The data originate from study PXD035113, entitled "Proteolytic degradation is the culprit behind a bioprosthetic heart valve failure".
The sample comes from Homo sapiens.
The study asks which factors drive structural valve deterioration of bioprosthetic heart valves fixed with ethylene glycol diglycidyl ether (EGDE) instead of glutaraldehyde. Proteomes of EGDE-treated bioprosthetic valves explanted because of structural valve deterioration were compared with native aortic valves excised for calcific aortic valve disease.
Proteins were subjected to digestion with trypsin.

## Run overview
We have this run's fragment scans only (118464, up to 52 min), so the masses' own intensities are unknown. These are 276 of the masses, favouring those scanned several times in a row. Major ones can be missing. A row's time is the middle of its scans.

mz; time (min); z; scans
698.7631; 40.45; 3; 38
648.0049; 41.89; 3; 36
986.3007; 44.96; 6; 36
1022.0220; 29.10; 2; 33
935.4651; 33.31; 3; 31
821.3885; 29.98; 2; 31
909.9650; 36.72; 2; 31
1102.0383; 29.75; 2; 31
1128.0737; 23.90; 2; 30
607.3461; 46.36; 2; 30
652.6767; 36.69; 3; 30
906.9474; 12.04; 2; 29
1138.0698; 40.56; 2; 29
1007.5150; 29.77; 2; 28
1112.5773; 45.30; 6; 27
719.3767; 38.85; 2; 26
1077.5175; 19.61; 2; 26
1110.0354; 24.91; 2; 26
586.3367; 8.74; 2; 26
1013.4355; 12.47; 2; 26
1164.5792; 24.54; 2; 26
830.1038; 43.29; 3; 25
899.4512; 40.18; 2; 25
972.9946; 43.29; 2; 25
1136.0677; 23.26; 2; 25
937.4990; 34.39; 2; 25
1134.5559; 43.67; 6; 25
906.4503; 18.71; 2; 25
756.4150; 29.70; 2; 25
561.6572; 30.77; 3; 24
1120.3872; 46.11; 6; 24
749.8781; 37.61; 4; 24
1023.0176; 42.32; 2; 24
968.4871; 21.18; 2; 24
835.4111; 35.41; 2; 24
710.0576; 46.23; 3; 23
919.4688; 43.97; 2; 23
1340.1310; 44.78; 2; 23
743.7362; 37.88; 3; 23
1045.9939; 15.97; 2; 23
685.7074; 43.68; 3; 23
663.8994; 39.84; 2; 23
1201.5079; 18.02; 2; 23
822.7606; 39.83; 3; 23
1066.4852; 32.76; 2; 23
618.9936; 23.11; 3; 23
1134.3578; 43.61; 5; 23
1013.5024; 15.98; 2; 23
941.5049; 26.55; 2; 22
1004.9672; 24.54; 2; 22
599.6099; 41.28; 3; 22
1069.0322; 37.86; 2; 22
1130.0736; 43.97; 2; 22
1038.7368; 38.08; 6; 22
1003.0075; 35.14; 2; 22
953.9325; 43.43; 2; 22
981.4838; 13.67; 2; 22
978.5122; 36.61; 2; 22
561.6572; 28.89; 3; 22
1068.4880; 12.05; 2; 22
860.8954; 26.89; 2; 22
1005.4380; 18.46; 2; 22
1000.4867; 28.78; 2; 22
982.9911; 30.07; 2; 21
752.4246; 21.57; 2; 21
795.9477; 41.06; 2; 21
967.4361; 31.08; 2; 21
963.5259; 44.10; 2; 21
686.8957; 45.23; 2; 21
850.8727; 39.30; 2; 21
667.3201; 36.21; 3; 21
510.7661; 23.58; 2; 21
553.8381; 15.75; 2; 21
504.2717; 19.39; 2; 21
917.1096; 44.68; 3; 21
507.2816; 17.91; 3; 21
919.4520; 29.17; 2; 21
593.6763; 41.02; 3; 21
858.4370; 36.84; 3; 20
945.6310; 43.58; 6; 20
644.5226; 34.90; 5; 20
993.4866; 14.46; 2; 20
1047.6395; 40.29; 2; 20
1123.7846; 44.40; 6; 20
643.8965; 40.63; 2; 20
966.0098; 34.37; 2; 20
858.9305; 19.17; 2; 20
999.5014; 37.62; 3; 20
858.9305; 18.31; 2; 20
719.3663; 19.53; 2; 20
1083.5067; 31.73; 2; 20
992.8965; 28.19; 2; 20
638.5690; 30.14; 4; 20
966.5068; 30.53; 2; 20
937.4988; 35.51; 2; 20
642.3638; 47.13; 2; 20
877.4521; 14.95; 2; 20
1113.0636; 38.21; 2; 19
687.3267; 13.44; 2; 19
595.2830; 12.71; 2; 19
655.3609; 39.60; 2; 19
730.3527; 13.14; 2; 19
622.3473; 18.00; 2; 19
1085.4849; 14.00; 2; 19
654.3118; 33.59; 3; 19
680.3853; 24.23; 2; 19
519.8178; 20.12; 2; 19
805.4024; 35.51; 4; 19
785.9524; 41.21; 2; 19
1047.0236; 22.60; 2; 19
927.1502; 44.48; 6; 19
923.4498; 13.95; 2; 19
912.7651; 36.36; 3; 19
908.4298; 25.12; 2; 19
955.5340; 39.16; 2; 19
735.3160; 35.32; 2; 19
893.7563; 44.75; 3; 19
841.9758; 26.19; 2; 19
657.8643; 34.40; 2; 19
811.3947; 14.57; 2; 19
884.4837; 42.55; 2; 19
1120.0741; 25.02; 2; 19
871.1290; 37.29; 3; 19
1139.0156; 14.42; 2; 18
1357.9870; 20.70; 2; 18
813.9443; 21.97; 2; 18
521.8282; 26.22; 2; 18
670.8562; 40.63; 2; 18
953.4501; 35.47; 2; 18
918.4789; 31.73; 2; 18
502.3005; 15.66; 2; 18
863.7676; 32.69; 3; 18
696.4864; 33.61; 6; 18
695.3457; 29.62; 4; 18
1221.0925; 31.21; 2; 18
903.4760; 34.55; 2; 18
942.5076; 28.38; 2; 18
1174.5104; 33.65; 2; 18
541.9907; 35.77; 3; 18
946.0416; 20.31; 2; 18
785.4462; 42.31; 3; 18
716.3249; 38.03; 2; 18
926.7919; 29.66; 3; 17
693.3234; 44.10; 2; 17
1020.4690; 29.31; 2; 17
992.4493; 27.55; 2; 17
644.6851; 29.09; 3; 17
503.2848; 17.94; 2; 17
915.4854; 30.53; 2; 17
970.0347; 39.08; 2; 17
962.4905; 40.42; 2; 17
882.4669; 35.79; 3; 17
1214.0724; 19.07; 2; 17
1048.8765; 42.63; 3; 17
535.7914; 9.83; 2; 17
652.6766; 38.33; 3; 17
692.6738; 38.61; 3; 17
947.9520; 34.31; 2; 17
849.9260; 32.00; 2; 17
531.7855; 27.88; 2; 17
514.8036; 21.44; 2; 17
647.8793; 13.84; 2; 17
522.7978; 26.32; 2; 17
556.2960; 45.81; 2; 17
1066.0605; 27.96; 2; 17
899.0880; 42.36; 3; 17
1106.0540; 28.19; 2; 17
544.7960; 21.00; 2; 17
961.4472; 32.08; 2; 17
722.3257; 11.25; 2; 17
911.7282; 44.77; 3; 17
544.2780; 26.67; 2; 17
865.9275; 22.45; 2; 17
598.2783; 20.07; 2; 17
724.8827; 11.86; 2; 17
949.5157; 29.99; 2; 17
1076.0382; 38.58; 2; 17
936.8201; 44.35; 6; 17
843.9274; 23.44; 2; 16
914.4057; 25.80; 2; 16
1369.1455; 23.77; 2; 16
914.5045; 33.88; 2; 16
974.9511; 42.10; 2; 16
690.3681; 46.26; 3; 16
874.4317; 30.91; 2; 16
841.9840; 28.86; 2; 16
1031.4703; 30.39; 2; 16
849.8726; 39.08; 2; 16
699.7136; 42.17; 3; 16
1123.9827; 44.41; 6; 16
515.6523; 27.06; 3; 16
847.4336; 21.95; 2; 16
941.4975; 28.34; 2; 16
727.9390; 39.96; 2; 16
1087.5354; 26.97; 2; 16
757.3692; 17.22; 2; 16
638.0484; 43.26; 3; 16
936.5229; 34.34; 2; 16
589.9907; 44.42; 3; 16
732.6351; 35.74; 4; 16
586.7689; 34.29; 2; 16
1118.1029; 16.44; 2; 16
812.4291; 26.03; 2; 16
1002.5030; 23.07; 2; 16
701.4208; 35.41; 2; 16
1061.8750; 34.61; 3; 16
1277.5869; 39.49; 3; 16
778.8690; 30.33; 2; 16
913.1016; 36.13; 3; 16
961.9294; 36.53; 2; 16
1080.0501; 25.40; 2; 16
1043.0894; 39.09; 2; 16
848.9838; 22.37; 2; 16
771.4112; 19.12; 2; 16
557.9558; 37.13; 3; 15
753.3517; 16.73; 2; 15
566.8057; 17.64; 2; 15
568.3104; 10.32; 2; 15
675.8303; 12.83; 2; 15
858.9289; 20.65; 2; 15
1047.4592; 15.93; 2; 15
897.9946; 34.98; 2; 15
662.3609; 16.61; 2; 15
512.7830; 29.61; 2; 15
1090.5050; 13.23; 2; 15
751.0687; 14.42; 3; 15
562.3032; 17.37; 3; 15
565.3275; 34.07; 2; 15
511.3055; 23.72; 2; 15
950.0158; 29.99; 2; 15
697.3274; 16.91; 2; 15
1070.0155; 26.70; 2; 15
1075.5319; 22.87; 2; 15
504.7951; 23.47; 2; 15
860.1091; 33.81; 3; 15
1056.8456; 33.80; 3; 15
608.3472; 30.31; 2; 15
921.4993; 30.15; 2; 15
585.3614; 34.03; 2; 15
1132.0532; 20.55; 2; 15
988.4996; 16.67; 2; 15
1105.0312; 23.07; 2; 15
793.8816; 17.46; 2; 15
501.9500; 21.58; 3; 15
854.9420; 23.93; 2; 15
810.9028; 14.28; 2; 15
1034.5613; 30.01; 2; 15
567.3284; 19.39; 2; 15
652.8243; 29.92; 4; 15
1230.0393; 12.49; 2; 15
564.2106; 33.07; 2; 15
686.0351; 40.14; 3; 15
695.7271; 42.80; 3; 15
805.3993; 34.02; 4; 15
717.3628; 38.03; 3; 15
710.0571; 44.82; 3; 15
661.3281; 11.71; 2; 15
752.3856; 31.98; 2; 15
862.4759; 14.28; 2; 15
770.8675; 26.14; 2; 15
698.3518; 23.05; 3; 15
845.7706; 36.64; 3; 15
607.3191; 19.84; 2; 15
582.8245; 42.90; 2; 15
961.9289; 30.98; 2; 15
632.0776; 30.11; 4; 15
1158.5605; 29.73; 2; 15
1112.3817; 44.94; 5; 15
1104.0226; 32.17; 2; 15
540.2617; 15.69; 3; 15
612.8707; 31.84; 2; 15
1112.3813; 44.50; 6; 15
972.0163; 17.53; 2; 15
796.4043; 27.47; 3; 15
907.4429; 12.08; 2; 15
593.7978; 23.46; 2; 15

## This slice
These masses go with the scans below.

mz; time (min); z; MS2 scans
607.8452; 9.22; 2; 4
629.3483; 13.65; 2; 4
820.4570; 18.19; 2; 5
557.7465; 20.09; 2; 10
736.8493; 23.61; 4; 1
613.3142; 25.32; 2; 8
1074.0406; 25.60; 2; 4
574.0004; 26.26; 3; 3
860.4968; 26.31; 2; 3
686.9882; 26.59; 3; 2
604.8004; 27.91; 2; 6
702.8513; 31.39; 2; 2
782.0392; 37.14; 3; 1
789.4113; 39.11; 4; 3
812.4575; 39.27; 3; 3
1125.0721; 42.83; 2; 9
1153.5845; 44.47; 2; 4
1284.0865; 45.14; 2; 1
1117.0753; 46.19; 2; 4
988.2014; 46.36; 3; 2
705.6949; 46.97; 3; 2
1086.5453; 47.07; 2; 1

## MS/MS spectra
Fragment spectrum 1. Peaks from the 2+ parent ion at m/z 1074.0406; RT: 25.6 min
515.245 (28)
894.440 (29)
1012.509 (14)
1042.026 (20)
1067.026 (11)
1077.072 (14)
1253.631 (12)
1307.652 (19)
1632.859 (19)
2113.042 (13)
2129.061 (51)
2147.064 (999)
Peptide call: LGTDQPLDQATISLQM(ox)GTNK (0.60)
Identified fragments:
b5 515.245
y8 894.440
b12 1253.631
y12 1307.652
parent 2147.064

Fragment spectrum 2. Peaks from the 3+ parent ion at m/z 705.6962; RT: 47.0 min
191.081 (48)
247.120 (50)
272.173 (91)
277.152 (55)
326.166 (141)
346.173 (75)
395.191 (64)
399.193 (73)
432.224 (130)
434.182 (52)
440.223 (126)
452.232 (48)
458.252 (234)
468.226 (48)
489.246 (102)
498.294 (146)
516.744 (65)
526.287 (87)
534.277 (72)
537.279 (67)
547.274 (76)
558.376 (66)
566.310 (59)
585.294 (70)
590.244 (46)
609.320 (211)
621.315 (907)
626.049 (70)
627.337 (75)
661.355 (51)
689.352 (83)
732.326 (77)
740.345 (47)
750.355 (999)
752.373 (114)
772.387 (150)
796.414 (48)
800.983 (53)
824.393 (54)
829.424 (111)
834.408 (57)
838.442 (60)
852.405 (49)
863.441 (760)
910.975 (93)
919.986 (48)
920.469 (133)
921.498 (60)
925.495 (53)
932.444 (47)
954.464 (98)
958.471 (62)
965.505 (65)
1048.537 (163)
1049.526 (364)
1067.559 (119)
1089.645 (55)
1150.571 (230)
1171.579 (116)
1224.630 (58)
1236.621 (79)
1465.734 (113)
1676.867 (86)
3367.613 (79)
Peptide call: YIYPLDSLTWIEYWPR (0.90)
Identified fragments:
y2 272.173
b2 277.152
y6²⁺ 432.224
b3 440.223
y3 458.252
y7-NH3²⁺ 516.744
internal-PLDSL 526.287
b4 537.279
y4 621.315
internal-PLDSLT 627.337
y5 750.355
y13-H2O²⁺ 829.424
b7-H2O 834.408
y13²⁺ 838.442
b7 852.405
y6 863.441
b8 965.505
b9-H2O 1048.537
y7 1049.526
y8 1150.571
y11 1465.734

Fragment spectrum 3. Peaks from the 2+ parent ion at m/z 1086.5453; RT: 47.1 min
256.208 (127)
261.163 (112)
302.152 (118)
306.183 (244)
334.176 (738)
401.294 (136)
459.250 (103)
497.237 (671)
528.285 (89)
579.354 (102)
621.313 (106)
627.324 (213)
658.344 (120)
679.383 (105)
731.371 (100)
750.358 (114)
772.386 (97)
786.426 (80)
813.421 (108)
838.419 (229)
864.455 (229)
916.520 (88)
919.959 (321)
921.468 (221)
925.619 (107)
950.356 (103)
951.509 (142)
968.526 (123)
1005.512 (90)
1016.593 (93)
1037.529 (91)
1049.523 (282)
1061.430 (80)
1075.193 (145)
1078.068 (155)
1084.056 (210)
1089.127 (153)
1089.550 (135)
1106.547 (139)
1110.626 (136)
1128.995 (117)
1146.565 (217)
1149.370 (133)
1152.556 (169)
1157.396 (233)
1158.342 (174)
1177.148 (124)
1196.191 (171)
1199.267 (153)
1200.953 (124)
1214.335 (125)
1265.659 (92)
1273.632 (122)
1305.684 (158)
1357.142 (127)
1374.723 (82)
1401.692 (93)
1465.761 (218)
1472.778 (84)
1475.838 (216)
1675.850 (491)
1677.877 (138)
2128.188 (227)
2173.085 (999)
Peptide call: (cam)-YIYPLDSLTWIEYWPR (0.40)
Identified fragments:
a2 306.183
b2 334.176
b3 497.237
y4 621.313
y5 750.358
y13²⁺ 838.419
y14²⁺ 919.959
y7 1049.523
y13 1675.850

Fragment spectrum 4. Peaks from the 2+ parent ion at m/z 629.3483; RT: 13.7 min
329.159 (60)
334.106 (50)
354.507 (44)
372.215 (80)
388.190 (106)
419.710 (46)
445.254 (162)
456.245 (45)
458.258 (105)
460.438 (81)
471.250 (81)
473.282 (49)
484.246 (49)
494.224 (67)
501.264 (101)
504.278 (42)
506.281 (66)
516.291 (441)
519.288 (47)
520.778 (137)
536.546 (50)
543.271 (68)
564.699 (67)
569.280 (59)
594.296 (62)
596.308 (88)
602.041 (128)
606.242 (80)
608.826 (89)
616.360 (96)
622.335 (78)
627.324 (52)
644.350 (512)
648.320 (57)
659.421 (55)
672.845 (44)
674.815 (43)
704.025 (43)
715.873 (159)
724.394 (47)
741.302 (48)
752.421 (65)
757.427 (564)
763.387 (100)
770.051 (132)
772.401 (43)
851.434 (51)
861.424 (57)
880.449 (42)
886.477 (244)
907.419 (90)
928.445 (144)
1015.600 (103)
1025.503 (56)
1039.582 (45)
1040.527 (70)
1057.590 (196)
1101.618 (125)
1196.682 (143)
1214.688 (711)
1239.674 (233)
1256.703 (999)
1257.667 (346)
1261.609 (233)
Peptide call: LSK(carb)ELQAAQAR (0.80); else (carb)-LSKELQAAQAR (0.10)
Too few site-determining ions to place the modification firmly.
Identified fragments (top candidate):
y4 445.254
b4-NH3 484.246
b4 501.264
y5 516.291
y9-NH3²⁺ 520.778
y6-NH3 627.324
y6 644.350
y7 757.427
y8 886.477

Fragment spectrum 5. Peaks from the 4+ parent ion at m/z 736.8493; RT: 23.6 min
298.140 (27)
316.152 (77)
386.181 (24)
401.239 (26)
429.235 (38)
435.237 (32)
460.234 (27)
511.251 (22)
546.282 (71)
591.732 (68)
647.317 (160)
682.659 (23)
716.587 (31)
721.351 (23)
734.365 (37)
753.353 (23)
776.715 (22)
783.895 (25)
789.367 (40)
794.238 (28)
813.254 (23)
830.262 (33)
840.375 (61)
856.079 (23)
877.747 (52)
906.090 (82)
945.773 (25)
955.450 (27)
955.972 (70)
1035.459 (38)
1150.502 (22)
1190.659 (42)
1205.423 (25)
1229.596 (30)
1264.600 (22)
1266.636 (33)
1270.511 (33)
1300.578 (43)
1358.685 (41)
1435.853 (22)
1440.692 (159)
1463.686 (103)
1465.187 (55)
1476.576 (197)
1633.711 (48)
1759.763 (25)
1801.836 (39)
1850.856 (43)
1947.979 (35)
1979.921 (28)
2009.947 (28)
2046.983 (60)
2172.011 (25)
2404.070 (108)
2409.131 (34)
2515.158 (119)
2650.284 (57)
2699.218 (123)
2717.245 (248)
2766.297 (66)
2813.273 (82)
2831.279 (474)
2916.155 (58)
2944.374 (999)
Peptide call: IDSLLENDRQQTHMLDVM(ox)QDHFSR (0.90)
Identified fragments:
b3-H2O 298.140
b3 316.152
y6-H2O²⁺ 386.181
a4 401.239
b4 429.235
y4 546.282
y6 789.367
y22³⁺ 906.090
b16²⁺ 955.450
y8 1035.459
y9 1150.502
y22-NH3 2699.218
y23-H2O 2813.273
y23 2831.279
parent 2944.374

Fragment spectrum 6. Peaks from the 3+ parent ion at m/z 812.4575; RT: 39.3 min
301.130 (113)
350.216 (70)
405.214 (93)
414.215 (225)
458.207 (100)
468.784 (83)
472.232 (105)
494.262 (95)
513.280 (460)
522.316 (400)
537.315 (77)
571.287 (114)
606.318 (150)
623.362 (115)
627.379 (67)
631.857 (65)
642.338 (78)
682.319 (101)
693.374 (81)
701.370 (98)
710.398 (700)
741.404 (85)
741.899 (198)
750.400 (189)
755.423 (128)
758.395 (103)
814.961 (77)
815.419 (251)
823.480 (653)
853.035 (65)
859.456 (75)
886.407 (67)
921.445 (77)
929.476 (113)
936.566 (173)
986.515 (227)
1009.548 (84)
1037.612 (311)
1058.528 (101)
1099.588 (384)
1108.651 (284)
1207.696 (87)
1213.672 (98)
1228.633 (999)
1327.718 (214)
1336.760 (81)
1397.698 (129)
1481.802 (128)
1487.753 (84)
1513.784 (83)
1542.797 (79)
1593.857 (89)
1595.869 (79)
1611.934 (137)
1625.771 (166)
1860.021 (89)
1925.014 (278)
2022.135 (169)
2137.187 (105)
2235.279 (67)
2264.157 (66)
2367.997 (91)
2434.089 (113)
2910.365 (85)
Peptide call: YHIVPFTQLEVATLISTPHIR (0.90)
Identified fragments:
b2 301.130
b3 414.215
y8²⁺ 468.784
b4 513.280
y4 522.316
b10-NH3²⁺ 606.318
y5 623.362
y6-NH3 693.374
y6 710.398
b13-H2O²⁺ 741.404
b13²⁺ 750.400
y7 823.480
y8 936.566
b8 986.515
y9 1037.612
b9 1099.588
y10 1108.651
b10 1228.633
b11 1327.718
y12 1336.760
b13-H2O 1481.802
b14-NH3 1595.869
y18 2022.135

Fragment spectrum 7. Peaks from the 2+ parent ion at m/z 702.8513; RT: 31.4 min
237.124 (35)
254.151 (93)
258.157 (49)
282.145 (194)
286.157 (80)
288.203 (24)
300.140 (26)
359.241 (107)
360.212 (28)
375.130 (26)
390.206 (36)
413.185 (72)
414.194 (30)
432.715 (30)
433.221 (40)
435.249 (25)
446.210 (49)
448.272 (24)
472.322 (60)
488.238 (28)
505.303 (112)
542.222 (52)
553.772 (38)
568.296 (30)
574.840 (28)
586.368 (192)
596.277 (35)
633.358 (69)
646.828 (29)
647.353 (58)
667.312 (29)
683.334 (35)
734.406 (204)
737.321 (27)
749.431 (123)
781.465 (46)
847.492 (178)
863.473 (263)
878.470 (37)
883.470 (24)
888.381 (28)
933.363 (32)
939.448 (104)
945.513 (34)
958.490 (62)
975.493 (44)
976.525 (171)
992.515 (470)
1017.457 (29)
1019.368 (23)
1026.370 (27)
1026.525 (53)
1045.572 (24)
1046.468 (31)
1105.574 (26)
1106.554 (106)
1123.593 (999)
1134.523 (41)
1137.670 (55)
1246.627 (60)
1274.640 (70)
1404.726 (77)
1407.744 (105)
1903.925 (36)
Peptide call: LPC(cam)TM(ox)EANLALR (0.55)
Identified fragments:
y2 288.203
y3 359.241
y4 472.322
y5 586.368
b9 1046.468

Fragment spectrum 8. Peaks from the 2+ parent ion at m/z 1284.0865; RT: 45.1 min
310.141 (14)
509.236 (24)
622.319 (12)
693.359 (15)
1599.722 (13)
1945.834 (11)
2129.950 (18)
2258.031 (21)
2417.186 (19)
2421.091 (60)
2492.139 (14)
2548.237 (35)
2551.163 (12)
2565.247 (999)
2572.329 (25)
Peptide call: YYGGGYGSTQATFM(ox)VFQALAQYQ (0.90)
Identified fragments:
y2 310.141
y4 509.236
y5 622.319
y6 693.359
b18 1945.834
b20 2129.950
b21 2258.031
b22 2421.091

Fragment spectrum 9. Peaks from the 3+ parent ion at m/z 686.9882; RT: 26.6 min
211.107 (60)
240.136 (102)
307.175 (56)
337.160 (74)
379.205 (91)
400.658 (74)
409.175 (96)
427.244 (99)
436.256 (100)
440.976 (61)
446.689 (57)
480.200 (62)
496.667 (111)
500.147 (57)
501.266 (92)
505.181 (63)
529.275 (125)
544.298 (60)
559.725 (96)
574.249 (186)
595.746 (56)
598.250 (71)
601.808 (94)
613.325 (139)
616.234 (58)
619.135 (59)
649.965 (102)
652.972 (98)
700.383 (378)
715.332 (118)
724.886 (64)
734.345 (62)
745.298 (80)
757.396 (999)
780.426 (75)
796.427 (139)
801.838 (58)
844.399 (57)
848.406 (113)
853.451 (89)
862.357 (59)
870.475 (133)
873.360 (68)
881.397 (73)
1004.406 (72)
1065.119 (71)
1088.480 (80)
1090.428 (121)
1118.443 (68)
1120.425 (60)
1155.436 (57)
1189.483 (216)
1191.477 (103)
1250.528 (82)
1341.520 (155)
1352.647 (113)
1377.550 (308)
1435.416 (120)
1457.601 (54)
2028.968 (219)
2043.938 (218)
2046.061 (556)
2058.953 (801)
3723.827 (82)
Peptide call: MAEDWLDC(cam)PALGPGWK(cam)R (0.35)
Identified fragments:
y6²⁺ 379.205
y7-NH3²⁺ 427.244
y3-NH3 529.275
y5 700.383
y6 757.396
y7-NH3 853.451
y7 870.475
a9 1090.428
b9 1118.443
b10 1189.483

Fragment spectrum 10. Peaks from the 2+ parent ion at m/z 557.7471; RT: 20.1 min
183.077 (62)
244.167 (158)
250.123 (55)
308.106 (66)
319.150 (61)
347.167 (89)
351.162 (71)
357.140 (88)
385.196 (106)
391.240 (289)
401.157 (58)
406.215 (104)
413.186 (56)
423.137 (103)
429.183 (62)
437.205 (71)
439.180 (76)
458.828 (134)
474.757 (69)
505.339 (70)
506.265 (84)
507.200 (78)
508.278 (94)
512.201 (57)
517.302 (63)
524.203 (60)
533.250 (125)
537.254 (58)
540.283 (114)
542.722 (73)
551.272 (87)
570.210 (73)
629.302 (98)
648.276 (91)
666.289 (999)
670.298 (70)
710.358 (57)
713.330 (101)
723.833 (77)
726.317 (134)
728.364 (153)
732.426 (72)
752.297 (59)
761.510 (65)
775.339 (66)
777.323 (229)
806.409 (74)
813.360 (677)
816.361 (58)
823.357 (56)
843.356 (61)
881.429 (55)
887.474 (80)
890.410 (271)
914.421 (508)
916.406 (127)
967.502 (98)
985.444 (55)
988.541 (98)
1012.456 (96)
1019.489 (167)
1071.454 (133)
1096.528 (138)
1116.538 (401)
Peptide call: EATFC(cam)DFPK (0.99)
Identified fragments:
b2-H2O 183.077
y2 244.167
y3 391.240
internal-FC(cam)D 423.137
y4 506.265
y5-H2O 648.276
y5 666.289
y6 813.360
y7 914.421
y8 985.444

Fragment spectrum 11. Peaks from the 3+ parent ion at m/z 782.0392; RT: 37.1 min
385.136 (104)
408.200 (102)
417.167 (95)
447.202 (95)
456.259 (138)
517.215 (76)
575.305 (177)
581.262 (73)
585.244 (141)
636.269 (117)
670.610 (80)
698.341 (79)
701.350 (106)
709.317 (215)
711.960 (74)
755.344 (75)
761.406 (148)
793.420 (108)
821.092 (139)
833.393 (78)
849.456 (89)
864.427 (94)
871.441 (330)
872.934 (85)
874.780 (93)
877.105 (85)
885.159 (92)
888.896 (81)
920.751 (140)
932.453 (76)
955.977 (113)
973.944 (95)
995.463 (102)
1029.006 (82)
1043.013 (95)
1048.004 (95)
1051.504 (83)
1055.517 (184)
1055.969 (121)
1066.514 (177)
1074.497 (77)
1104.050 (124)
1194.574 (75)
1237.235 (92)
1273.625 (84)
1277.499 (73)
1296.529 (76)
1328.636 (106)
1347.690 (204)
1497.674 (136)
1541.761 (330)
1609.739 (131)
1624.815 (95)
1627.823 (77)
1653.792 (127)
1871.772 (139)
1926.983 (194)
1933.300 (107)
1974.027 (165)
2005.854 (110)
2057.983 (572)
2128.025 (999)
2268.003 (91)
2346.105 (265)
Peptide call: SEAEDASLLSFMQGYMKHATK (0.65)
Identified fragments:
b4 417.167
y4 456.259
y15²⁺ 871.441
y17-NH3²⁺ 955.977
y18²⁺ 1029.006
y19-H2O²⁺ 1055.517
y10 1194.574
y13 1541.761
y19 2128.025

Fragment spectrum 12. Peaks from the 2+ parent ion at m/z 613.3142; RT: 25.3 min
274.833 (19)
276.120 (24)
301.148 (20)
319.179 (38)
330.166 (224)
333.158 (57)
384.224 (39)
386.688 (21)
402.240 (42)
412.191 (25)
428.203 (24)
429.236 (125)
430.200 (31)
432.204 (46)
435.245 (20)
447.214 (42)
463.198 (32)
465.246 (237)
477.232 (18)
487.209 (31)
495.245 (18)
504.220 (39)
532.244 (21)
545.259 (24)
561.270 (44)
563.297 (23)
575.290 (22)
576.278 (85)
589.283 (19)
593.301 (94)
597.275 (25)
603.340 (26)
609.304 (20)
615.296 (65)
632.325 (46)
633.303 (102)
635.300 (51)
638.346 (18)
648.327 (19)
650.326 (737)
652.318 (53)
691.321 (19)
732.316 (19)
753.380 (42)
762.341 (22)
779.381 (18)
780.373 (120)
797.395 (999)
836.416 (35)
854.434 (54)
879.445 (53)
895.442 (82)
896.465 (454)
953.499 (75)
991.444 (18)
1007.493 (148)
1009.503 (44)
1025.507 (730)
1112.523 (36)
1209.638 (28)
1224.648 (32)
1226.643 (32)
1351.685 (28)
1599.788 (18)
Peptide call: SIEVFGQFNGK (0.99)
Identified fragments:
y3-NH3 301.148
b3 330.166
internal-FGQ 333.158
b4 429.236
y4 465.246
y5-NH3 576.278
y5 593.301
y6-NH3 633.303
y6 650.326
y7-NH3 780.373
y7 797.395
y8-NH3 879.445
y8 896.465
y9-H2O 1007.493
y9 1025.507

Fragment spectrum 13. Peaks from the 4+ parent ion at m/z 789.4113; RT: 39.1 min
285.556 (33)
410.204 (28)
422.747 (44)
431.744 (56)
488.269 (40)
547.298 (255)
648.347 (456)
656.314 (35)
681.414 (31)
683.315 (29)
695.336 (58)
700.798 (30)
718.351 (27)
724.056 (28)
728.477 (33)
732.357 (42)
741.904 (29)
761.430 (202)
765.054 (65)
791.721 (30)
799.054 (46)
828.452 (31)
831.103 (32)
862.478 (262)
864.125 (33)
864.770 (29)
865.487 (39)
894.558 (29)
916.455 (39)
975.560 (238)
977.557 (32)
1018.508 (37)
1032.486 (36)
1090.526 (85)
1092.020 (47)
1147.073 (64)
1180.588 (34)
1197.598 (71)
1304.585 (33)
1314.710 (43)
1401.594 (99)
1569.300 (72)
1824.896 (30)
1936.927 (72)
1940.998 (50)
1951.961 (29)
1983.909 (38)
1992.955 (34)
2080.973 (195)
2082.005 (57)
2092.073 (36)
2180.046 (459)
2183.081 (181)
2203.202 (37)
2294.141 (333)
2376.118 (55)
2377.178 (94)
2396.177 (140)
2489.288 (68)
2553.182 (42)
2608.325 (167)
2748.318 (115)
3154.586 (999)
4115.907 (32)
Peptide call: RLSGPLHTLGIPPGPNC(cam)TPAQGSRWPMEK (0.60)
Identified fragments:
b8-H2O²⁺ 422.747
b8²⁺ 431.744
b7 761.430
y21³⁺ 765.054
b8 862.478
b9 975.560
y20²⁺ 1090.526
y21²⁺ 1147.073
y22²⁺ 1197.598
y20 2180.046
y22-H2O 2376.118
y22-NH3 2377.178

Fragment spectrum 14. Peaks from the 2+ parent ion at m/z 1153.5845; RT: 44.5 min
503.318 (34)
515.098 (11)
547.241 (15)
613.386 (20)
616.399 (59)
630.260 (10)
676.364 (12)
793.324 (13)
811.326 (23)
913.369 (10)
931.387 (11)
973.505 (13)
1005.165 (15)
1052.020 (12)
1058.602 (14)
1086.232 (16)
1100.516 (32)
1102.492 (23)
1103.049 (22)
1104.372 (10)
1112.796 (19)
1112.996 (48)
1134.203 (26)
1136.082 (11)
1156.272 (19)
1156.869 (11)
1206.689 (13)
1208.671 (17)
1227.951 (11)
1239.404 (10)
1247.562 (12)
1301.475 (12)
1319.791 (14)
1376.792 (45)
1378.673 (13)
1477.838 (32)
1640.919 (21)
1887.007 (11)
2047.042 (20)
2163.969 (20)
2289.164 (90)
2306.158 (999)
Peptide call: unidentified

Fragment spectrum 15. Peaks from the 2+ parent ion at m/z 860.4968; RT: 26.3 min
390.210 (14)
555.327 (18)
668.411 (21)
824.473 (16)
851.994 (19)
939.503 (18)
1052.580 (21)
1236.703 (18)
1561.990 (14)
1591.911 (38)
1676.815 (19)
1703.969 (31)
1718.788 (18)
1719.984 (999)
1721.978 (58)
Peptide call: KLNQALLDLHALGSAR (0.90)
Identified fragments:
y4 390.210
b5 555.327
b6 668.411
y8 824.473
parent-NH3²⁺ 851.994
y9 939.503
y10 1052.580
y12 1236.703
y15 1591.911
parent 1719.984

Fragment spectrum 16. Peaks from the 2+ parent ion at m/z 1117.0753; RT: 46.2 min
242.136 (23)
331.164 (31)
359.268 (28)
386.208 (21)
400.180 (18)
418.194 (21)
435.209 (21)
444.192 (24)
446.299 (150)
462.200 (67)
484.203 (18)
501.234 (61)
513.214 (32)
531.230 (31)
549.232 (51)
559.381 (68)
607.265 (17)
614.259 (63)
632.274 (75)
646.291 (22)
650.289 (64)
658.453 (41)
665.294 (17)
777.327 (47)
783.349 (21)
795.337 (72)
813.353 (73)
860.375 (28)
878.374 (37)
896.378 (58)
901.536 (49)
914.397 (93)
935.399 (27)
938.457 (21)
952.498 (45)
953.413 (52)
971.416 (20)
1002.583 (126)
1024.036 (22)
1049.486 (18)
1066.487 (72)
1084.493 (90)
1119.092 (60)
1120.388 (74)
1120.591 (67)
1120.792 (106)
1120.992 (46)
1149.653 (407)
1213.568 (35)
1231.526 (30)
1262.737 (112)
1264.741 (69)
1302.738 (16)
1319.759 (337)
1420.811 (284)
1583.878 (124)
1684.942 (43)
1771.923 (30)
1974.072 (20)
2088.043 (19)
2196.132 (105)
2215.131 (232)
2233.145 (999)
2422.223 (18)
Peptide call: STAAMSTYTGIFTDQVLSVLK (0.99)
Identified fragments:
b4 331.164
y3 359.268
b5-H2O 444.192
y4 446.299
b5 462.200
b6-H2O 531.230
b6 549.232
y5 559.381
b7-H2O 632.274
b7 650.289
y6 658.453
b8-H2O 795.337
b8 813.353
b9-H2O 896.378
y8 901.536
b9 914.397
b10-H2O 953.413
b10 971.416
y9 1002.583
b11-H2O 1066.487
b11 1084.493
y10 1149.653
b12-H2O 1213.568
y11 1262.737
y12-NH3 1302.738
y12 1319.759
y13 1420.811
y14 1583.878
y15 1684.942
y16 1771.923
parent 2233.145

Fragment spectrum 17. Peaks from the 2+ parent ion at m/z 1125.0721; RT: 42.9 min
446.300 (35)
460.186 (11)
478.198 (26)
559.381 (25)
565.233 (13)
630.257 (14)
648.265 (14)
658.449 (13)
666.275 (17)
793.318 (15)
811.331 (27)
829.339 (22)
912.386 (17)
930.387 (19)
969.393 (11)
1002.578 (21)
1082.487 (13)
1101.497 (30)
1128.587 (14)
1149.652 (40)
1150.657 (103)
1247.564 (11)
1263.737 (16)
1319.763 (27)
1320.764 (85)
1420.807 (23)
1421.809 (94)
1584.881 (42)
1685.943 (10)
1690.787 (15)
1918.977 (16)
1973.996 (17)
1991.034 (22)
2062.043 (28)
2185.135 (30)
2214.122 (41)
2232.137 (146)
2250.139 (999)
Relative to scan 16, this peptide measures about 15.99 Da heavier. Shared peaks include that scan's y4, y5, y6, y9, y10, y12 and y13. Moved by the same mass: that scan's b5 to 478.198, b6 to 565.233, b7 to 666.275, b8 to 829.339, b9 to 930.387.
Peptide call: STAAM(ox)STYTGIFTDQVLSVLK (0.99)
Identified fragments:
y4 446.300
b5-H2O 460.186
b5 478.198
y5 559.381
b6 565.233
b7-H2O 648.265
y6 658.449
b7 666.275
b8-H2O 811.331
b8 829.339
b9-H2O 912.386
b9 930.387
b10-H2O 969.393
y9 1002.578
b11-H2O 1082.487
y10 1149.652
b12 1247.564
y12 1319.763
y13 1420.807
b16 1690.787
y17 1918.977

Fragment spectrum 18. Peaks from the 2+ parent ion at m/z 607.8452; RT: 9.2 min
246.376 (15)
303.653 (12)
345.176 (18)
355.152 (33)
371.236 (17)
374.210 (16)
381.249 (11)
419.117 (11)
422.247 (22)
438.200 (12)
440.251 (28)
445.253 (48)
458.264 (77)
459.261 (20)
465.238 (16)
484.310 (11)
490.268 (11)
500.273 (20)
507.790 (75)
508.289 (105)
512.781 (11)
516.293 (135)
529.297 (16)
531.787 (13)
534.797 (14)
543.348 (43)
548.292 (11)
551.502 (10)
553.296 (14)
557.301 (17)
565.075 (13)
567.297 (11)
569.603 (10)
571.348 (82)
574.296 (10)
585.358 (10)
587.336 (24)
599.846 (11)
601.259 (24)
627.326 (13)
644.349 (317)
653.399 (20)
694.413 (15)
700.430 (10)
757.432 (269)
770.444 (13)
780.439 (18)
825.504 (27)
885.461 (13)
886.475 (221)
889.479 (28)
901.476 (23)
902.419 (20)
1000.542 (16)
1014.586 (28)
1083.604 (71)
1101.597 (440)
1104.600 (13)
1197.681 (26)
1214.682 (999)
Peptide call: LSKELQAAQAR (0.99)
Identified fragments:
internal-SKE 345.176
y3 374.210
b4-H2O 440.251
y4 445.253
b4 458.264
y9²⁺ 507.790
y5 516.293
a5 543.348
b5 571.348
y6-NH3 627.326
y6 644.349
y7 757.432
b7 770.444
y8 886.475
y9 1014.586
y10-H2O 1083.604
y10 1101.597
parent 1214.682

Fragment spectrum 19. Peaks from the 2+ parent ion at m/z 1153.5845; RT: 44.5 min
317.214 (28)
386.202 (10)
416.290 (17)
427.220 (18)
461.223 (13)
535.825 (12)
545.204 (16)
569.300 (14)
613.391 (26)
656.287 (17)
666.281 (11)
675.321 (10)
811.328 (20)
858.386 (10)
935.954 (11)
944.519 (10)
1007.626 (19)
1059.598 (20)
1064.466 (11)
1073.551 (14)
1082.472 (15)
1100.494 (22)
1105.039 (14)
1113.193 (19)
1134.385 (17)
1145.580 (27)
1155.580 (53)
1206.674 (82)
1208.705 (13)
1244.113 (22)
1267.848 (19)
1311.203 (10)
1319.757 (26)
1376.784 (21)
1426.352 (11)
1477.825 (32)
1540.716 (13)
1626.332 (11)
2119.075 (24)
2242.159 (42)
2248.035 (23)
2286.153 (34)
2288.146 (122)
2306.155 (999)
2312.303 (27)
Peptide call: unknown

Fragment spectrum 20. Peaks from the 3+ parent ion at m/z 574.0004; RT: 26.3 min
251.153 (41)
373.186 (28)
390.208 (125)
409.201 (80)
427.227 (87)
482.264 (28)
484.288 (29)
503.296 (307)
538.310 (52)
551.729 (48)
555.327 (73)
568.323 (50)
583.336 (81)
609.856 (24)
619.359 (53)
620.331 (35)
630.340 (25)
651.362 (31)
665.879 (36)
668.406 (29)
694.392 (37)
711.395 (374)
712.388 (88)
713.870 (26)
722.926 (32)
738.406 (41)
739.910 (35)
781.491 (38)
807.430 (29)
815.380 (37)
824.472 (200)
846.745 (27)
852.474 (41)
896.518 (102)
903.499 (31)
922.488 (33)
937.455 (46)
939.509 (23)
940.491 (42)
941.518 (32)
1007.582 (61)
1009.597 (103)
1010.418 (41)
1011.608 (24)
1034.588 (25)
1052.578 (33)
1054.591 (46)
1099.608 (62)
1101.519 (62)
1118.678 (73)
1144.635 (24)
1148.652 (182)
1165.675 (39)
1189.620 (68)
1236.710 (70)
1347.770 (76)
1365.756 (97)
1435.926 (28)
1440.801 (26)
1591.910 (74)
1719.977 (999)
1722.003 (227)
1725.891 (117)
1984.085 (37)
Same neutral mass as scan 15, in a different charge state and at about the same time. Shared peaks include that scan's b5, b6, y4, y8, y9, y10, y12 and y15.
Peptide call: KLNQALLDLHALGSAR (0.99)
Identified fragments:
y4-NH3 373.186
y4 390.208
internal-LNQA 427.227
b4 484.288
y5 503.296
b5 555.327
parent-NH3³⁺ 568.323
y11²⁺ 583.336
y12-H2O²⁺ 609.856
b6 668.406
y7 711.395
y14²⁺ 739.910
b7 781.491
y8 824.472
b8 896.518
y9-NH3 922.488
y9 939.509
b9 1009.597
y10-H2O 1034.588
y10 1052.578
y11-NH3 1148.652
y11 1165.675
y12 1236.710
y15 1591.910
parent 1719.977

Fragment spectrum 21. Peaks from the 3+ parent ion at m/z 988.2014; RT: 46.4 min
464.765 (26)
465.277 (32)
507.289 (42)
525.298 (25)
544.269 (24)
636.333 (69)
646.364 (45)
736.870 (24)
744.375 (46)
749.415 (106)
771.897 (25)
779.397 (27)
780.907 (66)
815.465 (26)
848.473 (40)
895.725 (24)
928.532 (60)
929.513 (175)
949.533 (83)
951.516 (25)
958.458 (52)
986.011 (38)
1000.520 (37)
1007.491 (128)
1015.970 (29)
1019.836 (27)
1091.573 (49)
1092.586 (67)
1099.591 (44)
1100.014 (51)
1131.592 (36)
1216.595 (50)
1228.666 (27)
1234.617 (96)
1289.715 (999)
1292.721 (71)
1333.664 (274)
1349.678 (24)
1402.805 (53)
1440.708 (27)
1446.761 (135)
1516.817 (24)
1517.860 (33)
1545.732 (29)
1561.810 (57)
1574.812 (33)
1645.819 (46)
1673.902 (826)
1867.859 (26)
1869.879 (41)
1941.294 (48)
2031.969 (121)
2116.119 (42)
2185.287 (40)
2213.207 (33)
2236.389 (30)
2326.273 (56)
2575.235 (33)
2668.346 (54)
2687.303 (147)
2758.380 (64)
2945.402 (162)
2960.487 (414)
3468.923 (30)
Peptide call: SVTRVDDGVASFVLNLPSGVTVLEFNVK (0.90)
Identified fragments:
y4 507.289
b11²⁺ 544.269
y5 636.333
y6 749.415
b15-H2O²⁺ 771.897
b15²⁺ 780.907
y15²⁺ 815.465
y7 848.473
y17-H2O²⁺ 929.513
y8 949.533
b10 1000.520
b12-H2O 1216.595
b24²⁺ 1228.666
b12 1234.617
y12 1289.715
b13 1333.664
y13 1402.805
b14 1446.761
y14 1516.817
b16 1673.902

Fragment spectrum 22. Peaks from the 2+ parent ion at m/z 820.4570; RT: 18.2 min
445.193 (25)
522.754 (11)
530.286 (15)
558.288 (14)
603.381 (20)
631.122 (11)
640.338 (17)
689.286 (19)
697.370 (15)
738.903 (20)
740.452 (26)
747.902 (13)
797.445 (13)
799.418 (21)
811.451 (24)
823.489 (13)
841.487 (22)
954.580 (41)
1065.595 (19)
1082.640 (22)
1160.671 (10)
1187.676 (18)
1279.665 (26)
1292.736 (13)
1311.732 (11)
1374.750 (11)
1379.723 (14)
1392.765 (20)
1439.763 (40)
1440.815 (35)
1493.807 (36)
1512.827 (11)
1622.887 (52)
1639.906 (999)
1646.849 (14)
Peptide call: SLEDLQLTHNKITK (0.99)
Identified fragments:
b4 445.193
a5 530.286
b5 558.288
y5 603.381
b11²⁺ 640.338
b13-NH3²⁺ 738.903
y6 740.452
b7 799.418
parent-H2O²⁺ 811.451
y7-H2O 823.489
y7 841.487
y8 954.580
y9-NH3 1065.595
y9 1082.640
b11 1279.665
y11-H2O 1292.736
b12-H2O 1374.750
b12 1392.765
y12 1439.763
b13 1493.807
parent 1639.906

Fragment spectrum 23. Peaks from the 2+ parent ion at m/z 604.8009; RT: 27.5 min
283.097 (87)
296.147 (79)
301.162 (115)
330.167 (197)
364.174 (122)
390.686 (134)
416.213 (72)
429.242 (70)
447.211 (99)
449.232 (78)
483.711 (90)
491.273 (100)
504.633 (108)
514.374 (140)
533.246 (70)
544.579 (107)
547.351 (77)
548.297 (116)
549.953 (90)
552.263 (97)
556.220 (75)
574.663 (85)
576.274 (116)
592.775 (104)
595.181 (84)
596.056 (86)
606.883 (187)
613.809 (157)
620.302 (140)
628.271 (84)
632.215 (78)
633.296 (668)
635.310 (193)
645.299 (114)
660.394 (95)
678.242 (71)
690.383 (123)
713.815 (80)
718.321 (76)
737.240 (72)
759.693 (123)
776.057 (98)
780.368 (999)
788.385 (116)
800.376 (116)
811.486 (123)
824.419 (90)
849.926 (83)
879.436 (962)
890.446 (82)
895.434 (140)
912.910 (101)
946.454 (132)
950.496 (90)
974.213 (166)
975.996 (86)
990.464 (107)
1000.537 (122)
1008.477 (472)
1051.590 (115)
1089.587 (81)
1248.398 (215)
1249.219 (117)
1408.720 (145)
Peptide call: SIEVFGQFN(-nh3)GK (0.50); else SIEVFGQ(-nh3)FNGK (0.25)
Too few site-determining ions to place the modification firmly.
Identified fragments (top candidate):
b3 330.167
y7²⁺ 390.686
b4 429.242
y5 576.274
y6 633.296
y7 780.368
y8 879.436
b8-H2O 890.446
y9-H2O 990.464
y9 1008.477

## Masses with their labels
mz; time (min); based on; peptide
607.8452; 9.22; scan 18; LSKELQAAQAR
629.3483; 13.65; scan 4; LSK(carb)ELQAAQAR (site uncertain)
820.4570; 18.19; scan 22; SLEDLQLTHNKITK
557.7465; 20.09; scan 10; EATFC(cam)DFPK
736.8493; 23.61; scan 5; IDSLLENDRQQTHMLDVM(ox)QDHFSR
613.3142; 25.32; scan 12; SIEVFGQFNGK
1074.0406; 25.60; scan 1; LGTDQPLDQATISLQM(ox)GTNK (uncertain)
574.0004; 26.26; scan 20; KLNQALLDLHALGSAR
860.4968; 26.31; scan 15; KLNQALLDLHALGSAR
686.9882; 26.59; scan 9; MAEDWLDC(cam)PALGPGWK(cam)R (only a guess)
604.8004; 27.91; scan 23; SIEVFGQFN(-nh3)GK (only a guess)
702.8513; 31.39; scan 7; LPC(cam)TM(ox)EANLALR (uncertain)
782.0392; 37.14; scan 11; SEAEDASLLSFMQGYMKHATK (uncertain)
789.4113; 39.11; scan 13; RLSGPLHTLGIPPGPNC(cam)TPAQGSRWPMEK (uncertain)
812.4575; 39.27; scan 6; YHIVPFTQLEVATLISTPHIR
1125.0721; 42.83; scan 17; STAAM(ox)STYTGIFTDQVLSVLK
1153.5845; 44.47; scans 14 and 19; not assigned
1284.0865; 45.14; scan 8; YYGGGYGSTQATFM(ox)VFQALAQYQ
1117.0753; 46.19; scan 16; STAAMSTYTGIFTDQVLSVLK
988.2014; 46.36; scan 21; SVTRVDDGVASFVLNLPSGVTVLEFNVK
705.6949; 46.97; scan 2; YIYPLDSLTWIEYWPR
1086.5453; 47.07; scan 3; (cam)-YIYPLDSLTWIEYWPR (only a guess)